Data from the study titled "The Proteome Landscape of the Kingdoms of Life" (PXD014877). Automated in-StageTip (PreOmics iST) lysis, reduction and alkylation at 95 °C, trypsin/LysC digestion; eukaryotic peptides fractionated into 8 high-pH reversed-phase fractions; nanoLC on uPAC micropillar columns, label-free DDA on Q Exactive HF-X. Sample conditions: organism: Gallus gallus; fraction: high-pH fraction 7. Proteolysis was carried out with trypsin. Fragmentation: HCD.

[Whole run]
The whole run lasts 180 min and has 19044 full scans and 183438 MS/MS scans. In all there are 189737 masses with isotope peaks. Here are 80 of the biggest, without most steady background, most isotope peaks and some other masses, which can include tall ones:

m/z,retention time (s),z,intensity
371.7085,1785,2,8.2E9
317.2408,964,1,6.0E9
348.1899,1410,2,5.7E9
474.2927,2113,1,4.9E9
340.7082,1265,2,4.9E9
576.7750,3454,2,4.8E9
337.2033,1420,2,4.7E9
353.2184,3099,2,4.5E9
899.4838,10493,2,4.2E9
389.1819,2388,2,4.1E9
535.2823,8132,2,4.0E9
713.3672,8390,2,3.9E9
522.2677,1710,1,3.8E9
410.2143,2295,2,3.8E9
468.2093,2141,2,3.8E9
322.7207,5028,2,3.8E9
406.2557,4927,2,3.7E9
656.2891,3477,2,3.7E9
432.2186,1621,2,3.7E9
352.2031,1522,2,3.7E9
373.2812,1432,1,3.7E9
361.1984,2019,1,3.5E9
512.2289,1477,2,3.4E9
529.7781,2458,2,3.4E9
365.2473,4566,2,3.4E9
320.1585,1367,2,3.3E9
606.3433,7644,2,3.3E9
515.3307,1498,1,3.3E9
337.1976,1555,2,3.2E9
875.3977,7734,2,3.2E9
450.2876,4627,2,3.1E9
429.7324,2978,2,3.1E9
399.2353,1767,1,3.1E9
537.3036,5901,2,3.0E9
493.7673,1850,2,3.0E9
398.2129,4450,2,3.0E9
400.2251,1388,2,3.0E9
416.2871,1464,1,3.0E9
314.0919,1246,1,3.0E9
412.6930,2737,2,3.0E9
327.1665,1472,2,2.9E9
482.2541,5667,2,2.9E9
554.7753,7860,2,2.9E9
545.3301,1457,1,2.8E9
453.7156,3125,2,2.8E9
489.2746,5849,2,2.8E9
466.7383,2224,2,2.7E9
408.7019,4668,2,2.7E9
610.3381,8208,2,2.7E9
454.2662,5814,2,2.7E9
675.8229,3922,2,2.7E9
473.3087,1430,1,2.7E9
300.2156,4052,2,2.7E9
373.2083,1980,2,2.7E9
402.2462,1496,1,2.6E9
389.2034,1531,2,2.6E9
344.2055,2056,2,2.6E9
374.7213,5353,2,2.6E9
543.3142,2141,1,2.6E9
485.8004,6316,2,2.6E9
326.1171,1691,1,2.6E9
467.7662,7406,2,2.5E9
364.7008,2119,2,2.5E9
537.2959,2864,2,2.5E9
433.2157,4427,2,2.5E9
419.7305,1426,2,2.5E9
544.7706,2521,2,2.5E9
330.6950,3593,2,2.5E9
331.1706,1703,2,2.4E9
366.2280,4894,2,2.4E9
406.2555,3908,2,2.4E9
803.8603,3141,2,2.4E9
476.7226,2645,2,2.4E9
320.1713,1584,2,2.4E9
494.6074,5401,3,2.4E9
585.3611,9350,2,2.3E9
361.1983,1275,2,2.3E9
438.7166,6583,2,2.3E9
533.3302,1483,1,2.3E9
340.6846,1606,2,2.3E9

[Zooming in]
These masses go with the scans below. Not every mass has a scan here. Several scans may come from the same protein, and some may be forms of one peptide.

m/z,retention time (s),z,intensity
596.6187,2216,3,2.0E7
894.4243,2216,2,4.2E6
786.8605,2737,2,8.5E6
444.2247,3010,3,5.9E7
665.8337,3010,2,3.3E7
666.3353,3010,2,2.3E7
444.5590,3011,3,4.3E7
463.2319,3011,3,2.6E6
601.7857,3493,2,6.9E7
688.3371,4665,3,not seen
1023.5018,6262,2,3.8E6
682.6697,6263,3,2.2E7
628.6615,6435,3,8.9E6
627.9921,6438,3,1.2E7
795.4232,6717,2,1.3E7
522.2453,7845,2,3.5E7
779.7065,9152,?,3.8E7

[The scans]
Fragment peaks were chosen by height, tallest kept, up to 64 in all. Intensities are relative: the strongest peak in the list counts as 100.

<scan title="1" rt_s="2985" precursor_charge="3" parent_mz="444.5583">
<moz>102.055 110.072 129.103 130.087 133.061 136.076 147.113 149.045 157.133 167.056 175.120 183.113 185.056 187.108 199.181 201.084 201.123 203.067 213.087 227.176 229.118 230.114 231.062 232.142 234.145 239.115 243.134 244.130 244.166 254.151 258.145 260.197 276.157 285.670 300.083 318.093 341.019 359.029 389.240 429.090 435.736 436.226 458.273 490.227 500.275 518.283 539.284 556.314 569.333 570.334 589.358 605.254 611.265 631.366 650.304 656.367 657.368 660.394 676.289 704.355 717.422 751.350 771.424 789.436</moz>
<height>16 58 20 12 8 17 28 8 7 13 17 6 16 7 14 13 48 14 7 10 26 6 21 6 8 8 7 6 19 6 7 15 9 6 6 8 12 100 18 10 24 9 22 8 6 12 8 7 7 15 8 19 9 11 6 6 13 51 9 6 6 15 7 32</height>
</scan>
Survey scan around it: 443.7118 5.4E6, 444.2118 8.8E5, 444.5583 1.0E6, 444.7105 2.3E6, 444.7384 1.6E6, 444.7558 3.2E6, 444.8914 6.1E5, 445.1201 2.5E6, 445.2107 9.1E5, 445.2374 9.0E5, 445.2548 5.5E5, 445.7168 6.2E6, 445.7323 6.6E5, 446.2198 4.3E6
Top hit: KVDVNVADEEGR selected as M+1 (0.90)
Source protein: Acyl-CoA-binding domain-containing protein 6 (ACBD6, E1C483)
Fragment ions: {"immonium E": 102.055, "y1": 175.120, "y2": 232.142, "y4": 490.227, "b5-17": 539.284, "b5": 556.314, "y5": 605.254, "y6": 676.289}

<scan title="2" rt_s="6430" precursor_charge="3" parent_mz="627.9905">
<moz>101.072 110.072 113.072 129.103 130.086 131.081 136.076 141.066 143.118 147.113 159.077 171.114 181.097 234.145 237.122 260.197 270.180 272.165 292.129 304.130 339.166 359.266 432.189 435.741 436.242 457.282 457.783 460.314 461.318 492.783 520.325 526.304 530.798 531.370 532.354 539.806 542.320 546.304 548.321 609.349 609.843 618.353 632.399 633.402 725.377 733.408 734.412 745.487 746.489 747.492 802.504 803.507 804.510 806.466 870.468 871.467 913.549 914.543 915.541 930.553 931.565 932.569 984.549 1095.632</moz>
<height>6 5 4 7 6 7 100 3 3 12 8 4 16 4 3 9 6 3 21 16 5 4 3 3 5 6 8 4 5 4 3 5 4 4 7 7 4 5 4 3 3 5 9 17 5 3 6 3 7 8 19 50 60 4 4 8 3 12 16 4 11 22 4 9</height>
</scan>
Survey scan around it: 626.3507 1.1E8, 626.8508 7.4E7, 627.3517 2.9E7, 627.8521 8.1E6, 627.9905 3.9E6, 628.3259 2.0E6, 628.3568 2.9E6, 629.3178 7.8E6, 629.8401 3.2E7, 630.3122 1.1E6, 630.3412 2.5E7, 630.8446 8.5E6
Top hit: RLEFPNGETIVMHNPK (0.60); alternatively something unlisted (0.40)
Source protein: SEC23-interacting protein (SEC23IP, A0A8V0XG70), if the peptide is right
Fragment ions: {"immonium H": 110.072, "y1-18": 129.103, "y1-17": 130.086, "y1": 147.113, "b4": 546.304, "y6": 725.377}
Likely also present: GLVLHVDAITSK, 2+, precursor 626.87. Ions: b2 171.114, y2 234.145, b3 270.180, b5 520.325, y7 733.408, y8 870.468

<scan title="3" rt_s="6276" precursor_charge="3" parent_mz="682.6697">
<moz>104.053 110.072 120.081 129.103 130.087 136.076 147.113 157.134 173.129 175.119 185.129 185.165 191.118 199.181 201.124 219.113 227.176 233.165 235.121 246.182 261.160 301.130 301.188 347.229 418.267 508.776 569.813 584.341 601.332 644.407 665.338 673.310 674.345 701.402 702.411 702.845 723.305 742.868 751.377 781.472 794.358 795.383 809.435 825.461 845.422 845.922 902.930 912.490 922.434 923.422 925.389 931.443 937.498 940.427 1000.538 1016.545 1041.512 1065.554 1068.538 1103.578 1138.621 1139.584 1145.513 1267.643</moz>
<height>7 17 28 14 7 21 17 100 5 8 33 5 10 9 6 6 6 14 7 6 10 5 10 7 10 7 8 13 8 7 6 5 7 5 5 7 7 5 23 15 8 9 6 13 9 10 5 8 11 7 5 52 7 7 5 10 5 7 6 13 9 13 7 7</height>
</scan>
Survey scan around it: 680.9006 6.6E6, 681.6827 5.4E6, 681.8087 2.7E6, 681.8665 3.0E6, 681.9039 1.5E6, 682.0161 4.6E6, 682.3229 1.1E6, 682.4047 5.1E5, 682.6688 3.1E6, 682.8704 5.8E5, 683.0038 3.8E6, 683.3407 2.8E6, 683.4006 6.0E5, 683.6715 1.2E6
Top hit: ALGDTSPHQAMQEYVATVK (0.99)
Source protein: Acyl-CoA-binding domain-containing protein 6 (ACBD6, E1C483)
Fragment ions: {"immonium M": 104.053, "immonium H": 110.072, "y1-18": 129.103, "y1-17": 130.087, "immonium Y": 136.076, "y1": 147.113, "a2": 157.134, "b2": 185.129, "y4-17^2": 201.124, "int PH": 235.121, "y2": 246.182, "y3": 347.229, "y4": 418.267, "y12^2": 702.845, "y13-17^2": 742.868, "y13^2": 751.377, "y7": 809.435, "y15^2": 845.422, "y15^2 isotope": 845.922, "y16^2": 902.930, "y17-18^2": 922.434, "y17^2": 931.443, "y8": 937.498, "y9": 1068.538, "y10": 1139.584, "y11": 1267.643}

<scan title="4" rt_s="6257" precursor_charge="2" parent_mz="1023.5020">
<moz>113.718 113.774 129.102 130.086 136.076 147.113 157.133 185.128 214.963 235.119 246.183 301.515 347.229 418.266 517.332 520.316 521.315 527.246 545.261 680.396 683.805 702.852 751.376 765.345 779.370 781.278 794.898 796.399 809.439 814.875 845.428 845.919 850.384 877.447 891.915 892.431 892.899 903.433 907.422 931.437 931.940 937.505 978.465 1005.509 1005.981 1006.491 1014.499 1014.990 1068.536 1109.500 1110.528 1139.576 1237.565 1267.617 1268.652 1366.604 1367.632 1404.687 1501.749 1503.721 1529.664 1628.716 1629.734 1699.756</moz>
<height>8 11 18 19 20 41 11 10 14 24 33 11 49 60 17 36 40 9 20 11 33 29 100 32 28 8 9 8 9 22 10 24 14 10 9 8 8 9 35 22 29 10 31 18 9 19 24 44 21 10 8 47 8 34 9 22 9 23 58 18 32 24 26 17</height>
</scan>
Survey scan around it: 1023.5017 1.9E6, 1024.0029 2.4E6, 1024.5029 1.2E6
Same neutral mass as scan 3, at another charge and at about the same time. Recurring here: that scan's y8, y9, y10, y11, y12^2, y13^2, y15^2 and y17^2.
Top hit: ALGDTSPHQAMQEYVATVK (0.99)
Source protein: Acyl-CoA-binding domain-containing protein 6 (ACBD6, E1C483)
Fragment ions: {"y1-18": 129.102, "y1-17": 130.086, "immonium Y": 136.076, "y1": 147.113, "a2": 157.133, "b2": 185.128, "int PH": 235.119, "y2": 246.183, "y3": 347.229, "y4": 418.266, "y5": 517.332, "b6-18": 527.246, "b6": 545.261, "y6": 680.396, "b13^2": 683.805, "y12^2": 702.852, "y13^2": 751.376, "b14^2": 765.345, "b8": 779.370, "y14^2": 794.898, "y7": 809.439, "b15^2": 814.875, "y15^2": 845.428, "b16^2": 850.384, "b17-18^2": 891.915, "b9": 907.422, "y17^2": 931.437, "y17^2 isotope": 931.940, "y8": 937.505, "b10": 978.465, "parent-18^2": 1014.499, "parent-17^2": 1014.990, "y9": 1068.536, "b11": 1109.500, "y10": 1139.576, "b12": 1237.565, "y11": 1267.617, "b13": 1366.604, "y12": 1404.687, "y13": 1501.749, "b14": 1529.664, "b15": 1628.716, "b16": 1699.756}

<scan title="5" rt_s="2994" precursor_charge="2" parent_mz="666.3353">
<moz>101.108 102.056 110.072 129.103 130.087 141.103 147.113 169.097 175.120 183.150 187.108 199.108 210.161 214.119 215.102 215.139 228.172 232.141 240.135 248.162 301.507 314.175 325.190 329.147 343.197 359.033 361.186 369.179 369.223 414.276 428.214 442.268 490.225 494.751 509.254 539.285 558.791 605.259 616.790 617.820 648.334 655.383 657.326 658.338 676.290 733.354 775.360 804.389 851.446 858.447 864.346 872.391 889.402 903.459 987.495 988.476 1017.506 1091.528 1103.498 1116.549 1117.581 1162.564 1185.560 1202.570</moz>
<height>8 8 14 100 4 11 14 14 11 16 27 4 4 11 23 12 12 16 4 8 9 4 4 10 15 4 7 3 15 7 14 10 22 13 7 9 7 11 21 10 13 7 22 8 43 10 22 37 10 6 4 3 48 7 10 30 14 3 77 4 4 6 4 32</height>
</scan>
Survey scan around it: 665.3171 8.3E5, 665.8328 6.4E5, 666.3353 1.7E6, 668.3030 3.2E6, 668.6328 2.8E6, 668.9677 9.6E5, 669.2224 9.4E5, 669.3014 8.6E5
Top hit: KVDVNVADEEGR selected as M+1 (0.99)
Source protein: Acyl-CoA-binding domain-containing protein 6 (ACBD6, E1C483)
Fragment ions: {"a1": 101.108, "immonium E": 102.056, "y1": 175.120, "int VD-28": 187.108, "b2-18": 210.161, "int VN": 214.119, "int VD": 215.102, "b2": 228.172, "y2": 232.141, "int VDV": 314.175, "b3-18": 325.190, "int DVN": 329.147, "b3": 343.197, "y3": 361.186, "a4": 414.276, "int VDVN": 428.214, "b4": 442.268, "y4": 490.225, "b5-17": 539.285, "y5": 605.259, "b6": 655.383, "parent-17^2": 657.326, "y6": 676.290, "y7": 775.360, "y8-17": 872.391, "y8": 889.402, "y9": 988.476, "y10": 1103.498, "y11-17": 1185.560, "y11": 1202.570}

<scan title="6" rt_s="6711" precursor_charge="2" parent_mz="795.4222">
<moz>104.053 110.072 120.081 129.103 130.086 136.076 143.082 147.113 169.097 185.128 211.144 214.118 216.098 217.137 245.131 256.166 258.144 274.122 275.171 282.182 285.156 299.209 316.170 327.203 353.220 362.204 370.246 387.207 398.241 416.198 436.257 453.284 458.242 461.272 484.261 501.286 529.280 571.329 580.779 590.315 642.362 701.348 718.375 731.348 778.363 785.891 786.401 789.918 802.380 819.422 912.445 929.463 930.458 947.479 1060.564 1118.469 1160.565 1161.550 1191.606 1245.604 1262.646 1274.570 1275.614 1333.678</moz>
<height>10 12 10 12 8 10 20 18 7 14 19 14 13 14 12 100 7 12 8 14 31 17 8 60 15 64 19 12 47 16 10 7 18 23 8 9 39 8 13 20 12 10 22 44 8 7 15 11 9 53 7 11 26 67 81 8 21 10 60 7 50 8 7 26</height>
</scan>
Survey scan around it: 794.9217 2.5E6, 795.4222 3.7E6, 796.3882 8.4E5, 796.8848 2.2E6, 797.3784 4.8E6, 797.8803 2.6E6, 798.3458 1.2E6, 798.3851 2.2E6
Top hit: AALAAMLQTQEVSQK selected as M+1 (0.99)
Source protein: SEC23-interacting protein (SEC23IP, A0A8V0XG70)
Fragment ions: {"immonium M": 104.053, "y1-18": 129.103, "y1-17": 130.086, "b2": 143.082, "y1": 147.113, "int AL": 185.128, "int SQ": 216.098, "int ML-28": 217.137, "int ML": 245.131, "b3": 256.166, "y2-17": 258.144, "int AAM": 274.122, "y2": 275.171, "a4": 299.209, "int AML": 316.170, "b4": 327.203, "y3": 362.204, "a5": 370.246, "int LAAM": 387.207, "b5": 398.241, "y4": 461.272, "a6": 501.286, "b6": 529.280, "y5": 590.315, "b7": 642.362, "y6-17": 701.348, "y6": 718.375, "y7": 819.422, "y8-18": 929.463, "y8-17": 930.458, "y8": 947.479, "y9": 1060.564, "y10": 1191.606, "y11": 1262.646, "y12": 1333.678}

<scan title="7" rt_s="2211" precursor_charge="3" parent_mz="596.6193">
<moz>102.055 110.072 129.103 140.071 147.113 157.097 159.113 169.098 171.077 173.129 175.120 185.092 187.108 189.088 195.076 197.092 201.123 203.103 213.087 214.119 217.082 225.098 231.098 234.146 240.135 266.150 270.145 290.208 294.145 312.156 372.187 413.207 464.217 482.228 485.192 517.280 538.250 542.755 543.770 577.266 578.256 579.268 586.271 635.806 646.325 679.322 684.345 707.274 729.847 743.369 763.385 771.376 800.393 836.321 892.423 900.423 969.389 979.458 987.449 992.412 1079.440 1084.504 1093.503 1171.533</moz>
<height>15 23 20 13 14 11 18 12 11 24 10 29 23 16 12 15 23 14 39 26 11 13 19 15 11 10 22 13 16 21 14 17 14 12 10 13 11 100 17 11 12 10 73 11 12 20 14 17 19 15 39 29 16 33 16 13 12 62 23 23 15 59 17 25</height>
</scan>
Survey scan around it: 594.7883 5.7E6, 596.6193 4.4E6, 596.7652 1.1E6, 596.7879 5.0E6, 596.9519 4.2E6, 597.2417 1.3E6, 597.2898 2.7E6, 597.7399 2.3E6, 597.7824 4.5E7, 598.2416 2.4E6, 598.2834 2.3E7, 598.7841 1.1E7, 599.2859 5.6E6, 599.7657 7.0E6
Top hit: ETVTSVSPSESGQQHSK (0.99)
Source protein: SEC23-interacting protein (SEC23IP, A0A8V0XG70)
Fragment ions: {"a1": 102.055, "immonium H": 110.072, "y1-18": 129.103, "y1": 147.113, "int SP-28": 157.097, "int SV-28": 159.113, "int SV-18": 169.098, "int TS-18": 171.077, "int SP": 185.092, "int SV": 187.108, "int TS": 189.088, "a2": 203.103, "b2-18": 213.087, "int SE": 217.082, "int HS": 225.098, "b2": 231.098, "y2": 234.146, "b3-18": 312.156, "b4-18": 413.207, "y10^2": 542.755, "y11-18^2": 577.266, "y11^2": 586.271, "y12^2": 635.806, "y13^2": 679.322, "y6": 684.345, "y14^2": 729.847, "y7": 771.376, "y8": 900.423, "y9": 987.449, "y10": 1084.504, "y11": 1171.533}
Likely also present: LSGVEDEC[+57.0215]QR, 2+, precursor 596.77. Ions: y1 175.120, b2 201.123, y5 707.274, y6 836.321, y8 992.412, y9 1079.440

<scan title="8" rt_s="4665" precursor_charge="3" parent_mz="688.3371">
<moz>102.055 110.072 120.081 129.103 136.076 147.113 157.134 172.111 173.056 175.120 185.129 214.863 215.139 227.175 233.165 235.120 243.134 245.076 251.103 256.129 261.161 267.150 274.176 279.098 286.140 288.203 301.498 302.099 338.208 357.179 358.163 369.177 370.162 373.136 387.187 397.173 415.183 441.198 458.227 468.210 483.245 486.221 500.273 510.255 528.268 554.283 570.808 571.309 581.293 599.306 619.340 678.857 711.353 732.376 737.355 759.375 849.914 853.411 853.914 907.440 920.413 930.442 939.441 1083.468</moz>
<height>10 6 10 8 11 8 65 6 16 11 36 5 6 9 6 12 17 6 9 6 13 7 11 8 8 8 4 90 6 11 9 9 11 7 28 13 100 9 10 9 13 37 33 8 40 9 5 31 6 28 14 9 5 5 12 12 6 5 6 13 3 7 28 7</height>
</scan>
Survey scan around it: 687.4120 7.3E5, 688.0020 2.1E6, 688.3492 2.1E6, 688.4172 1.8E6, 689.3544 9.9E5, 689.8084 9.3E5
Top hit: ALGDTSPHQAM[+15.9949]QEYVATVK selected as M+1 (0.45); alternatively something unlisted (0.55)
Source protein: Acyl-CoA-binding domain-containing protein 6 (ACBD6, E1C483), if the peptide is right
Fragment ions: {"immonium E": 102.055, "immonium H": 110.072, "y1-18": 129.103, "immonium Y": 136.076, "y1": 147.113, "a2": 157.134, "b2": 185.129, "int LGD": 286.140, "b4": 357.179, "int LGDT": 387.187, "b5": 458.227, "y13^2": 759.375, "y15^2": 853.411, "y15^2 isotope": 853.914, "b9": 907.440, "y17-18^2": 930.442, "y17^2": 939.441}

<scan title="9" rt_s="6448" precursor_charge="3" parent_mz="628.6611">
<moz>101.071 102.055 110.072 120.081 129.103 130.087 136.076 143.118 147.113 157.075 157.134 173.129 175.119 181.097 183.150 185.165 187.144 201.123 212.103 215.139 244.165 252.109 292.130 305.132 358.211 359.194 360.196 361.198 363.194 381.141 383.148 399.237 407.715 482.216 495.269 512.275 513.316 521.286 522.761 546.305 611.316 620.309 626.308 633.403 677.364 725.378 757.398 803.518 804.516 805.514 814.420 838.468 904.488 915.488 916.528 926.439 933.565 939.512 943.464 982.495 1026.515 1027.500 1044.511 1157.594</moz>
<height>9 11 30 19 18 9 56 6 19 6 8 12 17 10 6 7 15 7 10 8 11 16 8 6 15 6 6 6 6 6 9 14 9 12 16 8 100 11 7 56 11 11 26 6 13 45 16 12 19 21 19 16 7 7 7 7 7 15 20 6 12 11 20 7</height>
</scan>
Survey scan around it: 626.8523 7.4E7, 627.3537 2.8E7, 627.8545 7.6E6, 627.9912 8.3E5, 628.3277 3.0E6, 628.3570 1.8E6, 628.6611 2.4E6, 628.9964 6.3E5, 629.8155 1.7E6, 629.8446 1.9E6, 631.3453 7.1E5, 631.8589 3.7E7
Top hit: RLEFPNGETIVMHNPK selected as M+2 (0.99)
Source protein: SEC23-interacting protein (SEC23IP, A0A8V0XG70)
Fragment ions: {"immonium E": 102.055, "immonium H": 110.072, "immonium F": 120.081, "y1-18": 129.103, "y1-17": 130.087, "y1": 147.113, "int TI-28": 187.144, "int PN": 212.103, "int TI": 215.139, "y2": 244.165, "int HN": 252.109, "y3": 358.211, "y6^2": 363.194, "int MHN": 383.148, "b3": 399.237, "b7^2": 407.715, "int VMHN": 482.216, "y4": 495.269, "b9^2": 522.761, "b4": 546.305, "y11^2": 620.309, "y5": 626.308, "y6": 725.378, "b6": 757.398, "b7": 814.420, "y7": 838.468, "b8-17": 926.439, "y8": 939.512, "b8": 943.464, "b9-18": 1026.515, "b9": 1044.511, "b10": 1157.594}

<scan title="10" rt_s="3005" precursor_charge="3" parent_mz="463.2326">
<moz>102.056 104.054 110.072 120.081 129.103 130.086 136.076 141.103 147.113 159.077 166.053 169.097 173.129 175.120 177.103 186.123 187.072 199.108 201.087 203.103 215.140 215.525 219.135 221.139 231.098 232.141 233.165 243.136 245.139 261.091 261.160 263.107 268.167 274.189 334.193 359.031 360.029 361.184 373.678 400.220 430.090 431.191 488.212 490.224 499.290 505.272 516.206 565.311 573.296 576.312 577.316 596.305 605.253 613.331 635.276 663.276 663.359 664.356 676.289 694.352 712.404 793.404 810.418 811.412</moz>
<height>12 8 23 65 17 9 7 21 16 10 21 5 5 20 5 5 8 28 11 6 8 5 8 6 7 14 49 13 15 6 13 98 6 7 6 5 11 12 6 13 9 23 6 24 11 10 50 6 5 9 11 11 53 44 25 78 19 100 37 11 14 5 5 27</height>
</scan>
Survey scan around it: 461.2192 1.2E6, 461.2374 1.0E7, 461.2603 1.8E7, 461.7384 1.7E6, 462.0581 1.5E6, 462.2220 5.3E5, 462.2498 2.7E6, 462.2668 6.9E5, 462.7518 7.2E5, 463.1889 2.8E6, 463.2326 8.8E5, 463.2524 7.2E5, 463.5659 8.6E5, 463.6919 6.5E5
Top hit: K[+57.0215]VDVNVADEEGR (0.80); alternatively [+57.0215]-KVDVNVADEEGR (0.10)
Positional isomers that this scan does not fully resolve.
Source protein: Acyl-CoA-binding domain-containing protein 6 (ACBD6, E1C483)
Fragment ions under the best match: {"immonium E": 102.056, "y1": 175.120, "y2": 232.141, "b2-17": 268.167, "y3": 361.184, "b3": 400.220, "y4": 490.224, "b4": 499.290, "b5-17": 596.305, "y5": 605.253, "b5": 613.331, "y6": 676.289, "b6": 712.404}

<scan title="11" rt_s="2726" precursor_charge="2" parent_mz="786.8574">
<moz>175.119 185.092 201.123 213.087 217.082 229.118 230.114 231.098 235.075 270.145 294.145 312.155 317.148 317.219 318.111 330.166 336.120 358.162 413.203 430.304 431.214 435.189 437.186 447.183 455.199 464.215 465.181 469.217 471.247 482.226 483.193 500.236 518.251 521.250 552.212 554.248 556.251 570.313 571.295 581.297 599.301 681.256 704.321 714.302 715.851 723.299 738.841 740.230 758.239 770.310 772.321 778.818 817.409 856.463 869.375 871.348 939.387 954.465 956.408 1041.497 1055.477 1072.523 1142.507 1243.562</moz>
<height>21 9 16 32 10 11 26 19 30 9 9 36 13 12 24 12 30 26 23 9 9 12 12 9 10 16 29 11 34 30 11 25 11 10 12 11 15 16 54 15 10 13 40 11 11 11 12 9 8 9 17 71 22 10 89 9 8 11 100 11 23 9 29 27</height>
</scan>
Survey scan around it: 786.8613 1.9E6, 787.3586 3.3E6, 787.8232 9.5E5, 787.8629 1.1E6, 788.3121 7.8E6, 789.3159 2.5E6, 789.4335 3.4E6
Relative to scan 7, this peptide measures about 215.14 Da lighter. The peaks in common include scan 7's b2. Moved by the same mass, divided by the ion's charge: that scan's y6 to 469.217 (y4 here), y7 to 556.251 (y5 here), y9 to 772.321 (y7 here), y10 to 869.375 (y8 here), y10^2 to 435.189 (y8^2 here).
Top hit: ETVTSVSPSESGQQH (0.99)
Source protein: SEC23-interacting protein (SEC23IP, A0A8V0XG70)
Fragment ions: {"b2-18": 213.087, "b2": 231.098, "b3-18": 312.155, "b3": 330.166, "b4-18": 413.203, "b4": 431.214, "y8^2": 435.189, "y4": 469.217, "b5-18": 500.236, "b5": 518.251, "y5": 556.251, "b6-18": 599.301, "y7": 772.321, "y8": 869.375, "y9-17": 939.387, "y9": 956.408, "y10": 1055.477, "y11": 1142.507, "y12": 1243.562}

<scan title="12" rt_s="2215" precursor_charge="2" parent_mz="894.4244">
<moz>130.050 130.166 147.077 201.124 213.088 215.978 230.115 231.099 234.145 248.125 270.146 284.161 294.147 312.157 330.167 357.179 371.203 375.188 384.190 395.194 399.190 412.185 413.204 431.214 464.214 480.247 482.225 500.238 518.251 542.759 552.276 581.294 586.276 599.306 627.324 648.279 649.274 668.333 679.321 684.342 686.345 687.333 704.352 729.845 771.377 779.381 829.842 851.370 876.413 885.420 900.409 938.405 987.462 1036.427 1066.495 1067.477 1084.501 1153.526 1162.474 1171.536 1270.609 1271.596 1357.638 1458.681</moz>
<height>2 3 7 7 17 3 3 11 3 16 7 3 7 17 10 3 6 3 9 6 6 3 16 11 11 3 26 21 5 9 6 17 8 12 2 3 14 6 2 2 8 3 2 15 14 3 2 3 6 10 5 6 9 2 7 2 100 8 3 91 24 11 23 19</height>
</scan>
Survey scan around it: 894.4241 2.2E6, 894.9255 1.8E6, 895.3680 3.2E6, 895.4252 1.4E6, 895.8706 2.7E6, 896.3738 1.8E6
The same neutral mass as scan 7, in a different charge state and at about the same time. The peaks in common include that scan's y8, y9, y10, y10^2, y11, y11^2, y13^2 and y14^2.
Top hit: ETVTSVSPSESGQQHSK (0.99)
Source protein: SEC23-interacting protein (SEC23IP, A0A8V0XG70)
Fragment ions: {"int TV": 201.124, "b2-18": 213.088, "b2": 231.099, "y2": 234.145, "int VSP": 284.161, "b3-18": 312.157, "b3": 330.167, "y3": 371.203, "int TSVS": 375.188, "b4-18": 413.204, "b4": 431.214, "b5-18": 500.238, "b5": 518.251, "y10^2": 542.759, "y11^2": 586.276, "b6-18": 599.306, "y5": 627.324, "y13^2": 679.321, "y6": 684.342, "b7-18": 686.345, "b7": 704.352, "y14^2": 729.845, "y7": 771.377, "y15^2": 779.381, "parent-18^2": 885.420, "y8": 900.409, "y9": 987.462, "y10-18": 1066.495, "y10-17": 1067.477, "y10": 1084.501, "y11-18": 1153.526, "y11": 1171.536, "y12": 1270.609, "b13-18": 1271.596, "y13": 1357.638, "y14": 1458.681}

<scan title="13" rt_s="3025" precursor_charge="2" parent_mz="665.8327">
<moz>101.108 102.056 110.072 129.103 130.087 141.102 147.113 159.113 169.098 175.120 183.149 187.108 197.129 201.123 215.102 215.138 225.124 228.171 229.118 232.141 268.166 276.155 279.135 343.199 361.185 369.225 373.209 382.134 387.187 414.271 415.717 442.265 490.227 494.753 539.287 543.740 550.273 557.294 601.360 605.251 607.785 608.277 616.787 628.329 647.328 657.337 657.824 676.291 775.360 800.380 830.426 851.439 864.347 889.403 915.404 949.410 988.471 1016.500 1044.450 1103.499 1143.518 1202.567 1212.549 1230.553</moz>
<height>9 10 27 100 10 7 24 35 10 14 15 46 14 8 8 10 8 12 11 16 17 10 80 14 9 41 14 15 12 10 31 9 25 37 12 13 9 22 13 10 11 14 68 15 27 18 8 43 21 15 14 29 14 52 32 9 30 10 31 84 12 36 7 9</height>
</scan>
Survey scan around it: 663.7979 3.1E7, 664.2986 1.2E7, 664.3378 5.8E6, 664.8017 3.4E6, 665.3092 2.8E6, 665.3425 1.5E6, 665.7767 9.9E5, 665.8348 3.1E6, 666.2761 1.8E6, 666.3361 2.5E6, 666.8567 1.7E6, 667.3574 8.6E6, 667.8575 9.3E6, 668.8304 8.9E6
Top hit: KVDVNVADEEGR (0.99)
Source protein: Acyl-CoA-binding domain-containing protein 6 (ACBD6, E1C483)
Fragment ions: {"a1": 101.108, "immonium E": 102.056, "y1": 175.120, "b2": 228.171, "y2": 232.141, "b3": 343.199, "y3": 361.185, "a4": 414.271, "b4": 442.265, "y4": 490.227, "b5-17": 539.287, "y10-17^2": 543.740, "b10^2": 550.273, "y5": 605.251, "y6": 676.291, "y7": 775.360, "y8": 889.403, "y9": 988.471, "y10": 1103.499, "y11": 1202.567}

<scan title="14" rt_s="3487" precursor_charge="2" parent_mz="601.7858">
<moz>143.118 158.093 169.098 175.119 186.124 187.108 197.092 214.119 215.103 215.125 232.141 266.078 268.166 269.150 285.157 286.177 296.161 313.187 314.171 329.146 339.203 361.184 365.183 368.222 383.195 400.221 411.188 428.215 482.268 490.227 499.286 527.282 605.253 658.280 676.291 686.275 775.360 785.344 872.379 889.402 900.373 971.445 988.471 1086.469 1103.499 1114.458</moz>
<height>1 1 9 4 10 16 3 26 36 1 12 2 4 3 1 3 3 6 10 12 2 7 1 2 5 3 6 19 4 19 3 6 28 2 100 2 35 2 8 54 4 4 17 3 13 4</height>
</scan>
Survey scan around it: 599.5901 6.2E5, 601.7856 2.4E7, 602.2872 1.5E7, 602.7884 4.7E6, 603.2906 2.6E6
Compared with scan 13, this peptide measures about 128.09 Da lighter. Shared peaks include that scan's y3, y4, y5, y6, y7, y8, y9 and y10. Shifted by that mass: that scan's b3 to 215.103 (b2 here), b4 to 314.171 (b3 here).
Top hit: VDVNVADEEGR (0.99)
Source protein: Acyl-CoA-binding domain-containing protein 6 (ACBD6, E1C483)
Fragment ions: {"y1-17": 158.093, "y1": 175.119, "int VN-28": 186.124, "a2": 187.108, "b2-18": 197.092, "int VN": 214.119, "b2": 215.103, "y2": 232.141, "int NVA": 285.157, "a3": 286.177, "b3-18": 296.161, "int VNV": 313.187, "b3": 314.171, "int DVN": 329.146, "y3": 361.184, "a4": 400.221, "b4-17": 411.188, "b4": 428.215, "y4": 490.227, "a5": 499.286, "b5": 527.282, "y5": 605.253, "y6-18": 658.280, "y6": 676.291, "y7": 775.360, "y8-17": 872.379, "y8": 889.402, "y9": 988.471, "y10-17": 1086.469, "y10": 1103.499}

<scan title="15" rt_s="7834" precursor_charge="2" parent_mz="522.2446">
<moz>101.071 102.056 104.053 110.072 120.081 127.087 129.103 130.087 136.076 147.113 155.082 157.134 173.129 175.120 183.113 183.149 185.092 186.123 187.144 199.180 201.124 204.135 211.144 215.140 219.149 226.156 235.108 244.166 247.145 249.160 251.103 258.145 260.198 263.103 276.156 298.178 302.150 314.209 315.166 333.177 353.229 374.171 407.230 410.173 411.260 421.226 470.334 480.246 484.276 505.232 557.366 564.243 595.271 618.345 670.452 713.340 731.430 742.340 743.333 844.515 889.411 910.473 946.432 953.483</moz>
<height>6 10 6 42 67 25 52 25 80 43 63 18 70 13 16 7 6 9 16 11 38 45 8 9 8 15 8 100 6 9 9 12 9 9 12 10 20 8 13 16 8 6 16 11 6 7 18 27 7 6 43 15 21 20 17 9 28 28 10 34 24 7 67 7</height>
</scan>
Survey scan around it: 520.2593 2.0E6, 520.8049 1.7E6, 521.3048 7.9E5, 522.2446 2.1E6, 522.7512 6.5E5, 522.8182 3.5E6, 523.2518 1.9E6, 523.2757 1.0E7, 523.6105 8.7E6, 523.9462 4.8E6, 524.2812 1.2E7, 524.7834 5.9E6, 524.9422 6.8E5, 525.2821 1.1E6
Top hit: PGFFDFEGK (0.99)
Source protein: Acyl-CoA-binding domain-containing protein 6 (ACBD6, E1C483)
Fragment ions: {"immonium E": 102.056, "immonium F": 120.081, "a2": 127.087, "y1-18": 129.103, "y1-17": 130.087, "y1": 147.113, "b2": 155.082, "y2-18": 186.123, "y2": 204.135, "b3": 302.150, "y3-18": 315.166, "y3": 333.177, "int FFD": 410.173, "y4": 480.246, "b5": 564.243, "y5": 595.271, "y6": 742.340, "y7": 889.411, "y8": 946.432}

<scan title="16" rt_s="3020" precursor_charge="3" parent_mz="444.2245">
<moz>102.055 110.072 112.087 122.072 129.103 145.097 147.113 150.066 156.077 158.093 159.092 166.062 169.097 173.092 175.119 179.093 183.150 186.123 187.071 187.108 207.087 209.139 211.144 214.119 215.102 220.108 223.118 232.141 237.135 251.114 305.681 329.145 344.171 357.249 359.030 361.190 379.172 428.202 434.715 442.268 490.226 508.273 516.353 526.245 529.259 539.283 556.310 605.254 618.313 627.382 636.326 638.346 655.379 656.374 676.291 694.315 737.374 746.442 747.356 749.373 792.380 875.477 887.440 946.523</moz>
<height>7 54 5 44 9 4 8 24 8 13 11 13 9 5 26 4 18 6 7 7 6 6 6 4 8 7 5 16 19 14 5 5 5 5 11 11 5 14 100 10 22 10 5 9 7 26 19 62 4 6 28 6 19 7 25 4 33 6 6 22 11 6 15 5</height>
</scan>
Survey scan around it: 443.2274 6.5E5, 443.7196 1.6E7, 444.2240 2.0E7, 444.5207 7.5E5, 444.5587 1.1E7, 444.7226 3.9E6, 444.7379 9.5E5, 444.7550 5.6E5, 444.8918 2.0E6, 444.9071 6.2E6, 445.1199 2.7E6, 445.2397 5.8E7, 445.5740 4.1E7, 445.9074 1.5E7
The same neutral mass as scan 13, at another charge and at about the same time. The peaks in common include scan 13's b4, y1, y2, y4, y5 and y6.
Top hit: KVDVNVADEEGR (0.99)
Source protein: Acyl-CoA-binding domain-containing protein 6 (ACBD6, E1C483)
Fragment ions: {"immonium E": 102.055, "immonium R-17": 112.087, "y1-17": 158.093, "y1": 175.119, "b2-17": 211.144, "y2": 232.141, "int DVN": 329.145, "b4": 442.268, "y4": 490.226, "b5-17": 539.283, "b5": 556.310, "y5": 605.254, "a6": 627.382, "b6-17": 638.346, "b6": 655.379, "y6": 676.291}

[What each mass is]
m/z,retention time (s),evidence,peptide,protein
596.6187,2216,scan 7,ETVTSVSPSESGQQHSK,SEC23IP
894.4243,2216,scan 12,ETVTSVSPSESGQQHSK,SEC23IP
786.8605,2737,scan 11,ETVTSVSPSESGQQH,SEC23IP
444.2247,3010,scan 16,KVDVNVADEEGR,ACBD6
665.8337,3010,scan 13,KVDVNVADEEGR,ACBD6
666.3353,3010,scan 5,KVDVNVADEEGR selected as M+1,ACBD6
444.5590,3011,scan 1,KVDVNVADEEGR selected as M+1,ACBD6
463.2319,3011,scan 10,K[+57.0215]VDVNVADEEGR (site uncertain),ACBD6
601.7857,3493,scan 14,VDVNVADEEGR,ACBD6
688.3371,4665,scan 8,ALGDTSPHQAM[+15.9949]QEYVATVK selected as M+1 (only a guess),"ACBD6, if the peptide is right"
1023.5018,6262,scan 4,ALGDTSPHQAMQEYVATVK,ACBD6
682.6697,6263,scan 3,ALGDTSPHQAMQEYVATVK,ACBD6
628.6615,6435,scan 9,RLEFPNGETIVMHNPK selected as M+2,SEC23IP
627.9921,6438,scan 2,RLEFPNGETIVMHNPK (uncertain),"SEC23IP, if the peptide is right"
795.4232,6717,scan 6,AALAAMLQTQEVSQK selected as M+1,SEC23IP
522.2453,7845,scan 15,PGFFDFEGK,ACBD6
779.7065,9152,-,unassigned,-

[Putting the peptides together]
- Scans 1, 3, 4, 5, 10, 13, 14, 15 and 16: 4 peptides of Acyl-CoA-binding domain-containing protein 6 (ACBD6, E1C483). These scans cover residues 71-79, 87-105 and 168-179 of its 268 residues. Scan 8 may belong here too.
- Scans 6, 7, 9, 11 and 12: 4 peptides of SEC23-interacting protein (SEC23IP, A0A8V0XG70). These scans cover residues 488-503, 830-844 and 847-863 of its 1117 residues. Scan 2 may belong here too.